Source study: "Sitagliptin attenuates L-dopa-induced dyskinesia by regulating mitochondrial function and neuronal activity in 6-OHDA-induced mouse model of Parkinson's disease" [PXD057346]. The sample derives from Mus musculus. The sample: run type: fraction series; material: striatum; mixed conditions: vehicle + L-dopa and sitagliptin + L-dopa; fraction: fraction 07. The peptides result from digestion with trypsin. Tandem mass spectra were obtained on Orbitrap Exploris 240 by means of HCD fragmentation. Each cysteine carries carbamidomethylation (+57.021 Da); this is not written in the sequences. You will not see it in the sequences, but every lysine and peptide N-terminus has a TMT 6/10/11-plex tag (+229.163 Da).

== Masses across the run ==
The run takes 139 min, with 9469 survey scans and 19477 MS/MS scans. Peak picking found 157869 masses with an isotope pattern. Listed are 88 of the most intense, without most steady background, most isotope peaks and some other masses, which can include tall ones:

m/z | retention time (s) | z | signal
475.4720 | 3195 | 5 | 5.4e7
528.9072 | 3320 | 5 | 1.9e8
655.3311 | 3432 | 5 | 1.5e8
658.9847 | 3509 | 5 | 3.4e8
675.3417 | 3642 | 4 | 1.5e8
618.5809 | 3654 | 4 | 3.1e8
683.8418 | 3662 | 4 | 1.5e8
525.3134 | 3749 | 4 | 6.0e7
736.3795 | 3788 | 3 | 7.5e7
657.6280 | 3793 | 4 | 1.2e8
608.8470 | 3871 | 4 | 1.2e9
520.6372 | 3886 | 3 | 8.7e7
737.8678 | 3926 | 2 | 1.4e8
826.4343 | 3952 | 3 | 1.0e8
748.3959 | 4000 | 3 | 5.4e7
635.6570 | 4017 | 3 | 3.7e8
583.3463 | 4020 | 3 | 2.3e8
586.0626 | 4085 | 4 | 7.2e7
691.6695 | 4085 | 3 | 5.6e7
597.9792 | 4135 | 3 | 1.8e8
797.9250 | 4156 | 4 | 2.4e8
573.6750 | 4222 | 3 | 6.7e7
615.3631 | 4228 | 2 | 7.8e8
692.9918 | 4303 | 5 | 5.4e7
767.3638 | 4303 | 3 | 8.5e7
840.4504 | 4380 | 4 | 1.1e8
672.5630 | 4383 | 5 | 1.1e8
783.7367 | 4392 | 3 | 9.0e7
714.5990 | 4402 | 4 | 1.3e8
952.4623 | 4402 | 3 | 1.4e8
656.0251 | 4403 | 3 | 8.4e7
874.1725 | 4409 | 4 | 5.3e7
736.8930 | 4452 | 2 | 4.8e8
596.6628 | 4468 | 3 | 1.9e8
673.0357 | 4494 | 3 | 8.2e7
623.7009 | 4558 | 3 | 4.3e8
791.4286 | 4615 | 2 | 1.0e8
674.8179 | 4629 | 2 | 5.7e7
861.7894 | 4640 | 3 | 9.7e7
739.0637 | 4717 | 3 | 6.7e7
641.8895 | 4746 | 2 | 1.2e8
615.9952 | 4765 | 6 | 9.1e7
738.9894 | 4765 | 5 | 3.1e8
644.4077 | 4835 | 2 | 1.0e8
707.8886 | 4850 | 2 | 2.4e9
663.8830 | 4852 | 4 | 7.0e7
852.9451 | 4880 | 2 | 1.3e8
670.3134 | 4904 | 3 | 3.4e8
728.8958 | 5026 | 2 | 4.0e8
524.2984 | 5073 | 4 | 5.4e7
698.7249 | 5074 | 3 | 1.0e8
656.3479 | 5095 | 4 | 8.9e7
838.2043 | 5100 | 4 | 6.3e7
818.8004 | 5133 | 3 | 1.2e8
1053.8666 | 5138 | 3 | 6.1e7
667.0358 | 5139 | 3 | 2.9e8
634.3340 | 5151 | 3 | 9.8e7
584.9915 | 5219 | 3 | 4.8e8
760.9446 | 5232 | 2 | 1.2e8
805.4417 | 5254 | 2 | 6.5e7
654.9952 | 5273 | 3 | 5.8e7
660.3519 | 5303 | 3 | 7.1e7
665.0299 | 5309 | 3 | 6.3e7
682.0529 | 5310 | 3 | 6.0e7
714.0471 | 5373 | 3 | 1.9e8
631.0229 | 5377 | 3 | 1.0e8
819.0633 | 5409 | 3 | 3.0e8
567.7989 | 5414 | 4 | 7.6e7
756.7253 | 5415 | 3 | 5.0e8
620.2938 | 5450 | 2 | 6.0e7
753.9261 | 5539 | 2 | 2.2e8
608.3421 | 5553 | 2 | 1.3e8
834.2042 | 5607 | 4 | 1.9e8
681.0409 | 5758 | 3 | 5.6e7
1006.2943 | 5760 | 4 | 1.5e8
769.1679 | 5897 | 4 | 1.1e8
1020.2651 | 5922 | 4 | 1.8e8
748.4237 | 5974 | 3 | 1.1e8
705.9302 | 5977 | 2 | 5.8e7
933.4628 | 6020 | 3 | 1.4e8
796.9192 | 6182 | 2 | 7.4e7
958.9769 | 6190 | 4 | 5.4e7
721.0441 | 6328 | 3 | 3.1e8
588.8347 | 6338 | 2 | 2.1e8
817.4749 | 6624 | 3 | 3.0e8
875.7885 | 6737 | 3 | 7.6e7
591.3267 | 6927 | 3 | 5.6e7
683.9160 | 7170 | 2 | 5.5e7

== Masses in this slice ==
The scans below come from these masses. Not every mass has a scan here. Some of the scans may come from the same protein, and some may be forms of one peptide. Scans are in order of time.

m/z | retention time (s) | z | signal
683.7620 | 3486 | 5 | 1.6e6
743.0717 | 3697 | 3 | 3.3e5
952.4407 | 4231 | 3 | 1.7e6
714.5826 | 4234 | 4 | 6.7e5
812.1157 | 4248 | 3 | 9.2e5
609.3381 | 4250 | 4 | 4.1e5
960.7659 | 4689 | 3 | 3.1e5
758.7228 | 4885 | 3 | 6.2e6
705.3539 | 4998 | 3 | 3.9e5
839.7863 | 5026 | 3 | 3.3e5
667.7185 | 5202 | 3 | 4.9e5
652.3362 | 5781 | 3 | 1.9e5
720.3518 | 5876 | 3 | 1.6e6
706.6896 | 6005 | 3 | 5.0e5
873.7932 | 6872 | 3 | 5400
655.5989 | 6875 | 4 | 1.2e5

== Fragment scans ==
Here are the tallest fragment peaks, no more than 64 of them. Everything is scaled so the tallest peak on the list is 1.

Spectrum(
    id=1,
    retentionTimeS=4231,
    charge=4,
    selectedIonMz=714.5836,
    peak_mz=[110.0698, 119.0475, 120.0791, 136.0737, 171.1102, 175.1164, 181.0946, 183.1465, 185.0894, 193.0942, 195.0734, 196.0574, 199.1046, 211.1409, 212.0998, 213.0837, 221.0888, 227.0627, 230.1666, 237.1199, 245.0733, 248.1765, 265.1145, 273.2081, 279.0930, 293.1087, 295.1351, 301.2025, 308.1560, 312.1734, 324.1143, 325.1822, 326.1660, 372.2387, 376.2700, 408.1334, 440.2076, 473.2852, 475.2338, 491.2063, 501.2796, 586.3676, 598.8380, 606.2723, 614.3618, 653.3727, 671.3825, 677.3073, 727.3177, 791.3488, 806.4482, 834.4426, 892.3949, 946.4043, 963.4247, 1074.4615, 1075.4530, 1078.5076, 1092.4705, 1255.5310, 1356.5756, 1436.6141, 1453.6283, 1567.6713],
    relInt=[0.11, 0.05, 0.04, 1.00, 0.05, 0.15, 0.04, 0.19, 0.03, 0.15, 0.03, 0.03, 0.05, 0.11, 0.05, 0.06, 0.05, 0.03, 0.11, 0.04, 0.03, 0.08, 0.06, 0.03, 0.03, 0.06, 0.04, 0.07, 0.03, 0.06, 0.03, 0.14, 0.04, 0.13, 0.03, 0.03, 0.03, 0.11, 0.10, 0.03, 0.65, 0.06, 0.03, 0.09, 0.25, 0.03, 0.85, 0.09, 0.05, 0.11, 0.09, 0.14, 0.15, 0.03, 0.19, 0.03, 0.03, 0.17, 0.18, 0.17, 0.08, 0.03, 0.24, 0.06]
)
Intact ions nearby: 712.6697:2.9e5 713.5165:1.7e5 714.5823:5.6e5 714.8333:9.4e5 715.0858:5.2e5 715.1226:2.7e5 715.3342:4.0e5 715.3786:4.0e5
Peak annotations: 175.12 = y1+; 312.17 = y2+; 475.23 = y3+; 606.27 = y4+; 677.31 = y5+; 791.35 = y6+; 892.39 = y7+; 963.42 = y8+; 1092.47 = y9+; 1255.53 = y10+; 1356.58 = y11+; 1453.63 = y12+; 727.32 = y12++; 1567.67 = y13+; 301.20 = b1+; 372.24 = b2+; 501.28 = b3+; 614.36 = b4+; 671.38 = b5+; 834.44 = b6+; 1078.51 = b8+; 946.40 = y8-NH3+; 1074.46 = y9-H2O+; 1075.45 = y9-NH3+; 1436.61 = y12-NH3+; 653.37 = b5-H2O+; 273.21 = a1+; 473.29 = a3+; 586.37 = a4+; 806.45 = a6+; 171.11 = int. IG; 181.09 = int. PT-H2O; 183.15 = int. PI-CO; 185.09 = int. DP-CO; 193.09 = int. GY-CO; 199.10 = int. PT; 211.14 = int. PI; 212.10 = int. NP; 213.08 = int. DP; 221.09 = int. GY; 227.06 = int. ED-H2O; 237.12 = int. TY-CO; 245.07 = int. ED; 265.11 = int. TY; 293.11 = int. YE; 325.18 = int. PIN; 326.17 = int. DPI; 408.13 = int. YED; 440.21 = int. DPIN; 491.21 = int. PTYE; 110.07 = imm. H; 136.07 = imm. Y; 230.17 = intact tag
Putative IDs: {"AAEIGYEDPINPTYEATNAMYHR": "99%"}

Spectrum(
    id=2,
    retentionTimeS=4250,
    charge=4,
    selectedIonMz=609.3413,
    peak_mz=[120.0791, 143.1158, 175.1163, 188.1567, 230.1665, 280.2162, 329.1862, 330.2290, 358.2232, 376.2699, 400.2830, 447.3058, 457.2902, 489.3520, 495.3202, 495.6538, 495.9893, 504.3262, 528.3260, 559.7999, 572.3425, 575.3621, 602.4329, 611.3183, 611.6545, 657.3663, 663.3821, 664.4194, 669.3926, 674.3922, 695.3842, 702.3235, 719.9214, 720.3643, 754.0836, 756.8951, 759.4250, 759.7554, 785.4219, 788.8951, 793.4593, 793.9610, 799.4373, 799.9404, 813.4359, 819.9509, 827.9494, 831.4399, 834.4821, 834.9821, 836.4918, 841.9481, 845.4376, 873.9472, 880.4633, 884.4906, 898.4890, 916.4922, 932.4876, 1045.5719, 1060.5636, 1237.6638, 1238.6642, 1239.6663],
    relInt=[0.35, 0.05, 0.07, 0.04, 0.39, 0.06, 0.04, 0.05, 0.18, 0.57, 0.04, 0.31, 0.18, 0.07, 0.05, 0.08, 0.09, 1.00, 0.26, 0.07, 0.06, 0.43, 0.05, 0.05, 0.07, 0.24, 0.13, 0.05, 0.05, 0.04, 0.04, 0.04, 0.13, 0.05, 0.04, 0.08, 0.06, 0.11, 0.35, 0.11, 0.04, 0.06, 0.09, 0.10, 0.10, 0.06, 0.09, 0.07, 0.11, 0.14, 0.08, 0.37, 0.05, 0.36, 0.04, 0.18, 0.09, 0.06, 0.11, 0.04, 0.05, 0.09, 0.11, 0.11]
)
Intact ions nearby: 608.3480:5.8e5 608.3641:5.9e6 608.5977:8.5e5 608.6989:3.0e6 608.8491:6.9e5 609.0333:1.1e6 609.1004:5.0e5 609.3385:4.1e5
Peak annotations: 376.27 = y1+; 447.31 = y2+; 504.33 = y3+; 575.36 = y4+; 695.38 = y12++; 358.22 = b1+; 457.29 = b2+; 528.33 = b3+; 657.37 = b4+; 785.42 = b5+; 932.49 = b6+; 1045.57 = b7+; 788.90 = b12++; 845.44 = b13++; 873.95 = b14++; 663.38 = y12-CH4SO++; 330.23 = a1+; 120.08 = imm. F; 230.17 = intact tag
Putative IDs: {"QVAEQFLNM(+15.99)RGGLGLAGAK": "99%"}

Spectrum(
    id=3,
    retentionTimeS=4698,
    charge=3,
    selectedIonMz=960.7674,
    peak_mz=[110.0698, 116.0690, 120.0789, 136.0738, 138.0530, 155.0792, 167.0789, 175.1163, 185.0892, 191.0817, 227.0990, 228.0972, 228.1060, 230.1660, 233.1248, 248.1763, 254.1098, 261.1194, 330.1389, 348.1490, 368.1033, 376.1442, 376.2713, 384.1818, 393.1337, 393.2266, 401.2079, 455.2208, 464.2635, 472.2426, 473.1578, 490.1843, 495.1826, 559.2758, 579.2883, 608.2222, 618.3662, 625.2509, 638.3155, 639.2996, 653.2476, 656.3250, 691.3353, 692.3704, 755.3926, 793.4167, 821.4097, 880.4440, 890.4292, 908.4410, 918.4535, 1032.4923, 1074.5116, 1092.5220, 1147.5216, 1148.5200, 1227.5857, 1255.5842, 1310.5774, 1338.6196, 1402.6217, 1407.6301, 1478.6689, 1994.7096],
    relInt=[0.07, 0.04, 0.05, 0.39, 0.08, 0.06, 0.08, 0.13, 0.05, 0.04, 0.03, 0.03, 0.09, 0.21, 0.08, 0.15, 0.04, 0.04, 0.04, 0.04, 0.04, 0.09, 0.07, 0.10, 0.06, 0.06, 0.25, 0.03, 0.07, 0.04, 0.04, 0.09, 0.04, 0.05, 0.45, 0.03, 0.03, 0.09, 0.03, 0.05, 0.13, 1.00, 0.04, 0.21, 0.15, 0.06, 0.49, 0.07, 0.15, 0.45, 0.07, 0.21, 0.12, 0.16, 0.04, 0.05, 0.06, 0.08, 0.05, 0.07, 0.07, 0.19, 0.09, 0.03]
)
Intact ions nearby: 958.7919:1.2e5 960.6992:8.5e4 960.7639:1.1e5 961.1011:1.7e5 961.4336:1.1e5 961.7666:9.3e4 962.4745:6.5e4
Peak annotations: 175.12 = y1+; 401.21 = y3+; 472.24 = y4+; 559.28 = y5+; 656.33 = y6+; 755.39 = y7+; 918.45 = y8+; 1032.49 = y9+; 1147.52 = y10+; 1310.58 = y11+; 1407.63 = y12+; 1478.67 = y13+; 393.23 = b1+; 464.26 = b2+; 579.29 = b3+; 692.37 = b4+; 821.41 = b5+; 908.44 = b6+; 1092.52 = b8+; 1255.58 = b9+; 1402.62 = b10+; 384.18 = y3-NH3+; 455.22 = y4-NH3+; 638.32 = y6-H2O+; 639.30 = y6-NH3+; 890.43 = b6-H2O+; 1074.51 = b8-H2O+; 1338.62 = b10-CH4SO+; 793.42 = a5+; 880.44 = a6+; 1227.59 = a9+; 167.08 = int. SP-H2O; 185.09 = int. SP; 227.10 = int. PE; 233.12 = int. PY-CO; 261.12 = int. PY; 330.14 = int. PSY-H2O; 348.15 = int. PSY; 376.14 = int. PYD; 393.13 = int. YDN; 490.18 = int. PYDN; 495.18 = int. PSYM(+15.99); 653.25 = int. PYDNY; 136.07 = imm. Y; 230.17 = intact tag; 1148.52 = y10+ M+1
Putative IDs: {"YADIESPSYM(+15.99)APYDNYVPSAPER": "99%"}

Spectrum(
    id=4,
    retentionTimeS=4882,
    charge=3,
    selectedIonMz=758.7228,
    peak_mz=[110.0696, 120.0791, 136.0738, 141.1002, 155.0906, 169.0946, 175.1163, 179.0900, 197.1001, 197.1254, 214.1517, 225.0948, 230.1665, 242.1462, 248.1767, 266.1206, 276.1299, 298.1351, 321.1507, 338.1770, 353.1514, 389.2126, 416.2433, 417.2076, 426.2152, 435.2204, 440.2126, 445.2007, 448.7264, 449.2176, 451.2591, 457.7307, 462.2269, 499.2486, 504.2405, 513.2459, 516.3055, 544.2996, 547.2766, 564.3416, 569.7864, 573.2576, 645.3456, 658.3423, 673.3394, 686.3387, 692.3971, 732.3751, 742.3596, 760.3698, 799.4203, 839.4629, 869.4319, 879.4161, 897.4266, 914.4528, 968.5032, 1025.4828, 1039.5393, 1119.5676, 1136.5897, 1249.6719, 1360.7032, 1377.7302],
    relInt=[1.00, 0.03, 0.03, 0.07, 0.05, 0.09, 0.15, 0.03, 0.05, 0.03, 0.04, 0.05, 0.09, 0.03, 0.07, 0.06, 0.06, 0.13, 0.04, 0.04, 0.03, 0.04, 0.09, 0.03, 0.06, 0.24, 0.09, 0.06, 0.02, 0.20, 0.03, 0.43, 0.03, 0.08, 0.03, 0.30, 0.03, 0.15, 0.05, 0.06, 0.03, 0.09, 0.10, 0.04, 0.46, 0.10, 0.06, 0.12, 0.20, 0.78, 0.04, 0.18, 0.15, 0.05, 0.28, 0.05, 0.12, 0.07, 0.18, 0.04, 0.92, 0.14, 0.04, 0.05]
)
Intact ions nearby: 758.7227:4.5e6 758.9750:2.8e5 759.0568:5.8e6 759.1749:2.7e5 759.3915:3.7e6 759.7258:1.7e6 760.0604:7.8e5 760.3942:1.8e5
Peak annotations: 175.12 = y1+; 338.18 = y2+; 451.26 = y3+; 564.34 = y4+; 692.40 = y5+; 839.46 = y6+; 968.50 = y7+; 1039.54 = y8+; 1136.59 = y9+; 1249.67 = y10+; 1377.73 = y11+; 416.24 = b1+; 544.30 = b2+; 673.34 = b3+; 760.37 = b4+; 897.43 = b5+; 449.22 = b5++; 1025.48 = b6+; 513.25 = b6++; 569.79 = b7++; 321.15 = y2-NH3+; 1119.57 = y9-NH3+; 1360.70 = y11-NH3+; 742.36 = b4-H2O+; 879.42 = b5-H2O+; 440.21 = b5-H2O++; 504.24 = b6-H2O++; 516.31 = a2+; 645.35 = a3+; 732.38 = a4+; 869.43 = a5+; 141.10 = int. PA-CO; 169.09 = int. PA; 197.10 = int. SH-CO; 214.15 = int. QL-CO; 225.09 = int. SH; 242.15 = int. QL; 266.12 = int. HQ; 276.13 = int. FQ; 298.14 = int. PAE; 353.15 = int. SHQ; 389.21 = int. FQL; 445.20 = int. PAEF; 573.26 = int. PAEFQ; 686.34 = int. PAEFQL; 110.07 = imm. H; 120.08 = imm. F; 136.07 = imm. Y; 230.17 = intact tag
Putative IDs: {"WQESHQLPAEFQLLYR": "99%"}

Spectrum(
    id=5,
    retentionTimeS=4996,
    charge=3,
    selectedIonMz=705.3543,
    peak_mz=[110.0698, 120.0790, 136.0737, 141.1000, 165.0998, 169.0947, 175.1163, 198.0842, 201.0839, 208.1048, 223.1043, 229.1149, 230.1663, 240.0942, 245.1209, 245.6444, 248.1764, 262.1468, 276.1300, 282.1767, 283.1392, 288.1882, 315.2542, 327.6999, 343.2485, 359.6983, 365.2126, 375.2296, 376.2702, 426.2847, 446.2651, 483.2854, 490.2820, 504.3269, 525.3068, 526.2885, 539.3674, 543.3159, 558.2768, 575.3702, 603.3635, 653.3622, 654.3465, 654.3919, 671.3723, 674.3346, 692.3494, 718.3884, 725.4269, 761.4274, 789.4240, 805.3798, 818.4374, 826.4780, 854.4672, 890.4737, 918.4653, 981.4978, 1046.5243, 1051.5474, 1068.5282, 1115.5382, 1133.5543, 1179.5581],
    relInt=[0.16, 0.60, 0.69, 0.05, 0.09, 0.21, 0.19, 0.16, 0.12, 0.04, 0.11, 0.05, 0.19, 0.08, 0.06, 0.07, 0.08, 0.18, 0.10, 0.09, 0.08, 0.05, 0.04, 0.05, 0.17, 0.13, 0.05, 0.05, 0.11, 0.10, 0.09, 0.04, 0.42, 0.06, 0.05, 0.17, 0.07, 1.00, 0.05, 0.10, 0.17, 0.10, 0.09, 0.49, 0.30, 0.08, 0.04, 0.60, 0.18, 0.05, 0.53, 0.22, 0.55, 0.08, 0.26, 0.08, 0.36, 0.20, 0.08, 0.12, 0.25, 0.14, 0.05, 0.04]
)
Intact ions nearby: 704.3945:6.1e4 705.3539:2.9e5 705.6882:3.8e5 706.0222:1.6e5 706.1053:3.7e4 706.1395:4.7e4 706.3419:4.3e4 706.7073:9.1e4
Peak annotations: 175.12 = y1+; 262.15 = y2+; 375.23 = y3+; 446.27 = y4+; 543.32 = y5+; 671.37 = y6+; 818.44 = y7+; 981.50 = y8+; 1068.53 = y9+; 343.25 = b1+; 490.28 = b2+; 603.36 = b3+; 718.39 = b4+; 789.42 = b5+; 918.47 = b6+; 1046.52 = b7+; 1133.55 = b8+; 245.12 = y2-NH3+; 525.31 = y5-H2O+; 526.29 = y5-NH3+; 653.36 = y6-H2O+; 654.35 = y6-NH3+; 1179.56 = y10-NH3+; 426.28 = b2-CH4SO+; 539.37 = b3-CH4SO+; 654.39 = b4-CH4SO+; 725.43 = b5-CH4SO+; 854.47 = b6-CH4SO+; 1115.54 = b8-H2O+; 315.25 = a1+; 575.37 = a3+; 761.43 = a5+; 890.47 = a6+; 141.10 = int. PA-CO; 169.09 = int. PA; 201.08 = int. AE; 229.11 = int. ID; 276.13 = int. FQ; 282.18 = int. PAI; 120.08 = imm. F; 136.07 = imm. Y; 230.17 = intact tag
Putative IDs: {"LM(+15.99)IDAEQSYFQPAISR": "99%"}

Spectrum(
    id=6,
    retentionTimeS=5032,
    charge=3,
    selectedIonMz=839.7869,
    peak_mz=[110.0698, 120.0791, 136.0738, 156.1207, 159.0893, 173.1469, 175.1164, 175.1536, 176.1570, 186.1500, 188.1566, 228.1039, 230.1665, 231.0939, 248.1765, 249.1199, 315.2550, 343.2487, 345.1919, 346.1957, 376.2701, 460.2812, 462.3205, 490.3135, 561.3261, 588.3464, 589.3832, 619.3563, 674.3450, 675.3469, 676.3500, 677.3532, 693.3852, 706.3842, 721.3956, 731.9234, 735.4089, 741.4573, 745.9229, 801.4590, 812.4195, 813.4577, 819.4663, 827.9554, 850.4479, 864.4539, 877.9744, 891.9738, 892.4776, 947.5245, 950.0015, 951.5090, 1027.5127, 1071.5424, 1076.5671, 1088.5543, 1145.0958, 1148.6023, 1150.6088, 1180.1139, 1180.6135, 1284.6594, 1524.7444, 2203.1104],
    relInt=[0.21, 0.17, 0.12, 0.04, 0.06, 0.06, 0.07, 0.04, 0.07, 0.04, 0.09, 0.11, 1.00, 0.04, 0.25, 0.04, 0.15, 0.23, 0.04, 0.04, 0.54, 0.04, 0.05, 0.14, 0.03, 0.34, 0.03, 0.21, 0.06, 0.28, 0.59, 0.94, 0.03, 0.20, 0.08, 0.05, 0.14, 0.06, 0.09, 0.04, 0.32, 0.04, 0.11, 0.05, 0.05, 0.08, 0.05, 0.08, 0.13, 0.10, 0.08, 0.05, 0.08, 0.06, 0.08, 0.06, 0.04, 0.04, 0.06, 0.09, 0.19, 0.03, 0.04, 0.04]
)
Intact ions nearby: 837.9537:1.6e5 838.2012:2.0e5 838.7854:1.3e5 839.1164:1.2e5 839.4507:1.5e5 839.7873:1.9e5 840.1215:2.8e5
Peak annotations: 376.27 = y1+; 588.35 = y3+; 735.41 = y4+; 864.45 = y5+; 1027.51 = y6+; 721.40 = y8++; 950.00 = y12++; 343.25 = b1+; 490.31 = b2+; 619.36 = b3+; 706.38 = b4+; 819.47 = b5+; 947.52 = b6+; 1076.57 = b7+; 745.92 = b9++; 891.97 = b11++; 1071.54 = b14++; 801.46 = b5-H2O+; 315.26 = a1+; 462.32 = a2+; 120.08 = imm. F; 136.07 = imm. Y; 230.17 = intact tag; 892.48 = b11++ M+1
Putative IDs: {"LFESIQEGKYEFPDK": "99%"}

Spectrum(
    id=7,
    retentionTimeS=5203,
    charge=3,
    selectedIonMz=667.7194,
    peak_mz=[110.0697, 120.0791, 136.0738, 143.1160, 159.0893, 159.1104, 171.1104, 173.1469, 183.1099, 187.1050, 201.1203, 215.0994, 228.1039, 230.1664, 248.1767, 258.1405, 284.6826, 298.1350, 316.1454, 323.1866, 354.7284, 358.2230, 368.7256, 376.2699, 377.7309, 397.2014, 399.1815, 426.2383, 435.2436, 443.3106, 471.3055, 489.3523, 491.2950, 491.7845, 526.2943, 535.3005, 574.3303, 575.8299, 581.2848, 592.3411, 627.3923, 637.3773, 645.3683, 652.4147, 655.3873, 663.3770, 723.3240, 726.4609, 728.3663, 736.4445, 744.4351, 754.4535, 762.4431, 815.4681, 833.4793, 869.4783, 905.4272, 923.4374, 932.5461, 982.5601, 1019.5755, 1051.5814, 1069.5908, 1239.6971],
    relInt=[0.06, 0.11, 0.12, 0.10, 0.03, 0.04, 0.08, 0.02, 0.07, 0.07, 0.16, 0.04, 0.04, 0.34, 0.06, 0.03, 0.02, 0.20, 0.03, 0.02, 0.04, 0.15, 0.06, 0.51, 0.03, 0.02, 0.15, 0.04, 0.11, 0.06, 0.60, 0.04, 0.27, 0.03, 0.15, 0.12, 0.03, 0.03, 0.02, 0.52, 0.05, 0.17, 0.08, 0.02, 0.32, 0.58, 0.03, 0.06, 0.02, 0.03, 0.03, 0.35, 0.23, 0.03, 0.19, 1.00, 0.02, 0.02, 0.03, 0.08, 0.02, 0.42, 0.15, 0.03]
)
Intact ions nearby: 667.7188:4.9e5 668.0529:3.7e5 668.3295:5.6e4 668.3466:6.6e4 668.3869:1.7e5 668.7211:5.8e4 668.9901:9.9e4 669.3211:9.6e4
Peak annotations: 376.27 = y1+; 491.30 = y2+; 592.34 = y3+; 663.38 = y4+; 762.44 = y5+; 833.48 = y6+; 932.55 = y7+; 1019.58 = y8+; 358.22 = b1+; 471.31 = b2+; 655.39 = b4+; 754.45 = b5+; 869.48 = b6+; 982.56 = b7+; 1069.59 = b8+; 1239.70 = b10+; 574.33 = y3-H2O+; 645.37 = y4-H2O+; 323.19 = y4-H2O++; 744.44 = y5-H2O+; 815.47 = y6-H2O+; 637.38 = b4-H2O+; 736.44 = b5-H2O+; 1051.58 = b8-H2O+; 443.31 = a2+; 627.39 = a4+; 726.46 = a5+; 143.12 = int. VA-CO; 159.11 = int. SV-CO; 171.11 = int. VA; 183.11 = int. IS-H2O; 187.11 = int. SV; 201.12 = int. IS; 215.10 = int. VD; 258.14 = int. SVA; 298.14 = int. DIS-H2O; 316.15 = int. DIS; 399.18 = int. PSVD; 230.17 = intact tag
Putative IDs: {"QLPSVDISVAVATDK": "99%"}

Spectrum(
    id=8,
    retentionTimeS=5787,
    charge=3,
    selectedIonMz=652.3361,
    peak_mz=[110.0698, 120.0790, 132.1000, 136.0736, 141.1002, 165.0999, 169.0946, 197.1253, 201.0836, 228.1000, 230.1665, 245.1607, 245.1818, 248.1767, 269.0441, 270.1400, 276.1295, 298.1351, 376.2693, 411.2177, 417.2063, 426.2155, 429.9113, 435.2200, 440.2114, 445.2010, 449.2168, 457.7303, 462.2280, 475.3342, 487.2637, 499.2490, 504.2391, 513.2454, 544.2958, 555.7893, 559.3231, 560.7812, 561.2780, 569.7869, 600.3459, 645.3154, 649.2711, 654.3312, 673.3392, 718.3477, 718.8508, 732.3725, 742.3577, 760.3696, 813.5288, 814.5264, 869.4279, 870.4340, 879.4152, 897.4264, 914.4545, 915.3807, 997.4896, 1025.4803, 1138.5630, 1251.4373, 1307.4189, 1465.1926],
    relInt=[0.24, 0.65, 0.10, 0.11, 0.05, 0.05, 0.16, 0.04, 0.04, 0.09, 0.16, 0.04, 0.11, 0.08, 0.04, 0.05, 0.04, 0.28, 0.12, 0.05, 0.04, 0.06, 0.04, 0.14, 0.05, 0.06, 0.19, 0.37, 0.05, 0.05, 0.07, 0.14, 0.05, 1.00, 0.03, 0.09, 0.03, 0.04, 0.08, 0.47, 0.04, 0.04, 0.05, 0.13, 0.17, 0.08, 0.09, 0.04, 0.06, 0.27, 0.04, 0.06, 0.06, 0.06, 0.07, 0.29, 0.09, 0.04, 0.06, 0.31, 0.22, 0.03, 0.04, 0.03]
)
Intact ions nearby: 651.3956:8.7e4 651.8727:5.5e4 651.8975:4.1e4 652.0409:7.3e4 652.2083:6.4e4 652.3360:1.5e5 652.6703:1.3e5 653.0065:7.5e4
Compared with scan 4, the neutral mass is about 319.16 Da lighter. The peaks in common include scan 4's b2+, b3+, b4+, b5+, b5++, b6+, b6++ and b7++. Moved by the same mass: scan 4's y3+ to 132.10 (y1+ here), y4+ to 245.18 (y2+ here).
Peak annotations: 132.10 = y1+; 245.18 = y2+; 544.30 = b2+; 673.34 = b3+; 760.37 = b4+; 897.43 = b5+; 449.22 = b5++; 1025.48 = b6+; 513.25 = b6++; 1138.56 = b7+; 569.79 = b7++; 718.35 = b10++; 742.36 = b4-H2O+; 879.42 = b5-H2O+; 440.21 = b5-H2O++; 504.24 = b6-H2O++; 560.78 = b7-H2O++; 561.28 = b7-NH3++; 645.32 = b9-NH3++; 732.37 = a4+; 869.43 = a5+; 997.49 = a6+; 141.10 = int. PA-CO; 169.09 = int. PA; 201.08 = int. AE; 276.13 = int. FQ; 298.14 = int. PAE; 411.22 = int. LPAE; 445.20 = int. PAEF; 110.07 = imm. H; 120.08 = imm. F; 230.17 = intact tag; 718.85 = b10++ M+1; 870.43 = a5+ M+1
Putative IDs: {"WQESHQLPAEFQLL": "99%"}

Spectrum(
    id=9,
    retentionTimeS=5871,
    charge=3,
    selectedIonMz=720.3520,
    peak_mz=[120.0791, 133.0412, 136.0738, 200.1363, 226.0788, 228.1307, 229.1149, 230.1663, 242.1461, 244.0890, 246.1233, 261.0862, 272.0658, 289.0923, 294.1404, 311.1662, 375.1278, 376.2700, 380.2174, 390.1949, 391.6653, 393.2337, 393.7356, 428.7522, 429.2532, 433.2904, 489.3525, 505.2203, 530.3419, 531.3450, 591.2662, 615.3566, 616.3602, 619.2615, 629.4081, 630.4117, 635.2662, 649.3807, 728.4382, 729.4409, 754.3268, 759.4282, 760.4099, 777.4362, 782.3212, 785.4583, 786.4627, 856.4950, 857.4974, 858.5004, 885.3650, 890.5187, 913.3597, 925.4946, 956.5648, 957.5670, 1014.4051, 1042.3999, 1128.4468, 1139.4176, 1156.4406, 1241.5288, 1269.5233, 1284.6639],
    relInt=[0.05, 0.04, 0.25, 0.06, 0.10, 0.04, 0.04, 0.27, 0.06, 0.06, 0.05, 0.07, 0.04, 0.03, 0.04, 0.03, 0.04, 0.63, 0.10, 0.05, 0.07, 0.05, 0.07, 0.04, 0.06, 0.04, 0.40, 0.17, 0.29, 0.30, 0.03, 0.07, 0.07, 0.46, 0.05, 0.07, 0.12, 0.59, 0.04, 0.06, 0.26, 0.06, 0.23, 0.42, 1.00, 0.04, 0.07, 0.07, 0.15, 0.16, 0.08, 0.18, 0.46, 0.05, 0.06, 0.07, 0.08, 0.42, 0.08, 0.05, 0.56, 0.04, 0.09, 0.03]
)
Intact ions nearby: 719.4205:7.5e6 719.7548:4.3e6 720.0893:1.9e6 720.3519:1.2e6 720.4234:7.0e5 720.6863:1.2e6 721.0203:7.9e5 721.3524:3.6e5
Peak annotations: 376.27 = y1+; 489.35 = y2+; 649.38 = y3+; 777.44 = y4+; 890.52 = y5+; 390.19 = b1+; 505.22 = b2+; 619.26 = b3+; 782.32 = b4+; 913.36 = b5+; 1042.40 = b6+; 1156.44 = b7+; 1269.52 = b8+; 759.43 = y4-H2O+; 760.41 = y4-NH3+; 1139.42 = b7-NH3+; 591.27 = a3+; 754.33 = a4+; 885.37 = a5+; 1014.41 = a6+; 1128.45 = a7+; 1241.53 = a8+; 200.14 = int. NL-CO; 226.08 = int. EN-H2O; 228.13 = int. NL; 242.15 = int. LQ; 244.09 = int. EN; 261.09 = int. ME; 289.09 = int. QC; 375.13 = int. MEN; 133.04 = imm. C(cam); 136.07 = imm. Y; 230.17 = intact tag
Putative IDs: {"CDNYMENLLQCIK": "99%"}
Probably co-isolated: GSALGIGAVEESLIVPGK, charge 3, m/z 719.09; its peaks: 433.29 = y2+; 530.34 = y3+; 615.36 = b5+; 629.41 = y4+; 728.44 = b6+; 785.46 = b7+; 856.50 = b8+

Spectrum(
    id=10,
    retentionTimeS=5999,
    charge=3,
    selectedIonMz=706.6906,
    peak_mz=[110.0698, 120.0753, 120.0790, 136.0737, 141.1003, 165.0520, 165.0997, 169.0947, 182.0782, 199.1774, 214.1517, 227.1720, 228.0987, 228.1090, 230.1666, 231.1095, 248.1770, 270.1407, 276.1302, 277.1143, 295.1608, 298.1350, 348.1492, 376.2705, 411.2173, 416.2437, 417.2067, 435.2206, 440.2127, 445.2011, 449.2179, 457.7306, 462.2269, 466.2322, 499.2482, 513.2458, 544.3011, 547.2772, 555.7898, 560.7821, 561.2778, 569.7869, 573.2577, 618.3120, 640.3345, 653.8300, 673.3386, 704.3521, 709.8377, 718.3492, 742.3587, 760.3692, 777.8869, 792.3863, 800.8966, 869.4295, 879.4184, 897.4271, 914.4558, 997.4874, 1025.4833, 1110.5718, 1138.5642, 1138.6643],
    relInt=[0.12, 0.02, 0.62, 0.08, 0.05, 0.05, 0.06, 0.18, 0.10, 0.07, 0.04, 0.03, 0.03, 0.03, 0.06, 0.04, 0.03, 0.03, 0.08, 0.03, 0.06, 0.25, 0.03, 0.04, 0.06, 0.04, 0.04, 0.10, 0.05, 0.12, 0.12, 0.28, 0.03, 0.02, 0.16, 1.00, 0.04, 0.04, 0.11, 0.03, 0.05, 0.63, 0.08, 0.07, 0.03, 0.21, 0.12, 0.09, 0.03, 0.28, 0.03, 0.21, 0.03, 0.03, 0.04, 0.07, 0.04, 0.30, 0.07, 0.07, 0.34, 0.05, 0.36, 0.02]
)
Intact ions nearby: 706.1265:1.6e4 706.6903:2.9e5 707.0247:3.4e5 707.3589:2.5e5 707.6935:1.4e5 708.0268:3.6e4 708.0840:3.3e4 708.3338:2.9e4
Relative to scan 4, the neutral mass is about 156.10 Da lighter. Shared peaks include that scan's b2+, b3+, b4+, b5+, b5++, b6+, b6++ and b7++. Shifted by that mass: that scan's y2+ to 182.08 (y1+ here), y3+ to 295.16 (y2+ here).
Peak annotations: 182.08 = y1+; 295.16 = y2+; 416.24 = b1+; 544.30 = b2+; 673.34 = b3+; 760.37 = b4+; 897.43 = b5+; 449.22 = b5++; 1025.48 = b6+; 513.25 = b6++; 1138.56 = b7+; 569.79 = b7++; 618.31 = b8++; 653.83 = b9++; 718.35 = b10++; 742.36 = b4-H2O+; 879.42 = b5-H2O+; 440.21 = b5-H2O++; 560.78 = b7-H2O++; 561.28 = b7-NH3++; 709.84 = b10-NH3++; 869.43 = a5+; 997.49 = a6+; 1110.57 = a7+; 141.10 = int. PA-CO; 169.09 = int. PA; 199.18 = int. LL-CO; 227.17 = int. LL; 276.13 = int. FQ; 277.11 = int. EF; 298.14 = int. PAE; 348.15 = int. AEF; 411.22 = int. LPAE; 445.20 = int. PAEF; 466.23 = int. SHQL; 573.26 = int. PAEFQ; 110.07 = imm. H; 120.08 = imm. F; 136.07 = imm. Y; 230.17 = intact tag
Putative IDs: {"WQESHQLPAEFQLLY": "99%"}

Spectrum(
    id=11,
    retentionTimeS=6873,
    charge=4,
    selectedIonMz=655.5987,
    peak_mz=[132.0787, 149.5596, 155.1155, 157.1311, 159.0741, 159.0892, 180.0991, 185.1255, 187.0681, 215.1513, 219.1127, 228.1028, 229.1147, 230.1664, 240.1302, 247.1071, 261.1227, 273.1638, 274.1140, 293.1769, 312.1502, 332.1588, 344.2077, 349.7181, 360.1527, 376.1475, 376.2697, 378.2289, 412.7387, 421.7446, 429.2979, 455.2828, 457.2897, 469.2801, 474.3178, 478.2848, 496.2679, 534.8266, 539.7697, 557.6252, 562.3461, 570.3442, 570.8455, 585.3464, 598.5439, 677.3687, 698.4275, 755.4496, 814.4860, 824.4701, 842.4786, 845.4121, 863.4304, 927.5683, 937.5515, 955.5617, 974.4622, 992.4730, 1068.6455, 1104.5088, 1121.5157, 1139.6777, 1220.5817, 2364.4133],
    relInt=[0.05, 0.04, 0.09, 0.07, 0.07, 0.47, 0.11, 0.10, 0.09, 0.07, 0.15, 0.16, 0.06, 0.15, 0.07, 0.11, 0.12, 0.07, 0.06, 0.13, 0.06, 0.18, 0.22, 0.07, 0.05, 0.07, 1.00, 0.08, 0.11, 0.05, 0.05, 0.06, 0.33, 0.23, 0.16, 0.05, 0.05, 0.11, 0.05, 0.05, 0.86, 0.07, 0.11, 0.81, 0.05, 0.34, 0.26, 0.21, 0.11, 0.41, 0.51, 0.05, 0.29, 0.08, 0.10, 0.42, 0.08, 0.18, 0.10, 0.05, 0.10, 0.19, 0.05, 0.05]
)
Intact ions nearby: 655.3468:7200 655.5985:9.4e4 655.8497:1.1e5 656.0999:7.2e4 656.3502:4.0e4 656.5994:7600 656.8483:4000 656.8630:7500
Peak annotations: 376.27 = y1+; 562.35 = y2+; 677.37 = y3+; 863.43 = y5+; 992.47 = y6+; 1121.52 = y7+; 1220.58 = y8+; 344.21 = b1+; 457.29 = b2+; 585.35 = b3+; 698.43 = b4+; 755.45 = b5+; 842.48 = b6+; 955.56 = b7+; 1068.65 = b8+; 1139.68 = b9+; 273.16 = y2-NH3++; 974.46 = y6-H2O+; 824.47 = b6-H2O+; 937.55 = b7-H2O+; 429.30 = a2+; 814.49 = a6+; 927.57 = a7+; 157.13 = int. IA-CO; 159.07 = int. EG-CO; 185.13 = int. IA; 187.07 = int. EG; 219.11 = int. M(+15.99)V-CO; 229.11 = int. VE; 247.11 = int. M(+15.99)V; 261.12 = int. LM(+15.99); 332.16 = int. ALM(+15.99); 376.15 = int. M(+15.99)VE; 159.09 = imm. W; 230.17 = intact tag
Putative IDs: {"NIQLGSLIALM(+15.99)VEEGEDWK": "99%"}

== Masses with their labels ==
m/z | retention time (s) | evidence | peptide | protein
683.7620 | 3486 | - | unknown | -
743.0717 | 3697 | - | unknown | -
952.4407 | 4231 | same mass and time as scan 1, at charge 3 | AAEIGYEDPINPTYEATNAMYHR | Prodh
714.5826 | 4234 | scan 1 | AAEIGYEDPINPTYEATNAMYHR | Prodh
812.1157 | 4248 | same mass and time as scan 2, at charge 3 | QVAEQFLNM(+15.99)RGGLGLAGAK | Uqcrc2
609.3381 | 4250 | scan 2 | QVAEQFLNM(+15.99)RGGLGLAGAK | Uqcrc2
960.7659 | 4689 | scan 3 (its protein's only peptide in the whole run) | YADIESPSYM(+15.99)APYDNYVPSAPER | Pdgfrb (rests on one peptide)
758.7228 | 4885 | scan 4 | WQESHQLPAEFQLLYR | St8sia3
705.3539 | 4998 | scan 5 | LM(+15.99)IDAEQSYFQPAISR | Prodh
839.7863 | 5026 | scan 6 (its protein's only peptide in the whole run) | LFESIQEGKYEFPDK | Mknk2 (or a close relative) (rests on one peptide)
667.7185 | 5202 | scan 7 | QLPSVDISVAVATDK | Pdhx
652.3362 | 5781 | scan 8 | WQESHQLPAEFQLL | St8sia3
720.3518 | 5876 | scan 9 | CDNYMENLLQCIK | Prodh
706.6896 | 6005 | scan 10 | WQESHQLPAEFQLLY | St8sia3
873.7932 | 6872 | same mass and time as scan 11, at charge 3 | NIQLGSLIALM(+15.99)VEEGEDWK | Pdhx
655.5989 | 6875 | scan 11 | NIQLGSLIALM(+15.99)VEEGEDWK | Pdhx

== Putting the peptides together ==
- Scans 1, 5 and 9: 3 peptides of Proline dehydrogenase 1, mitochondrial (Prodh, Q9WU79). These scans cover residues 207-219, 376-391 and 453-475 of its 599 residues.
- Scans 4, 8 and 10: 3 peptides of Alpha-N-acetylneuraminate alpha-2,8-sialyltransferase ST8SIA3 (St8sia3, Q64689). These scans cover residues 350-365 of its 380 residues.
- Scans 7 and 11: 2 peptides of Pyruvate dehydrogenase protein X component, mitochondrial (Pdhx, Q8BKZ9). These scans cover residues 121-139 and 357-371 of its 501 residues.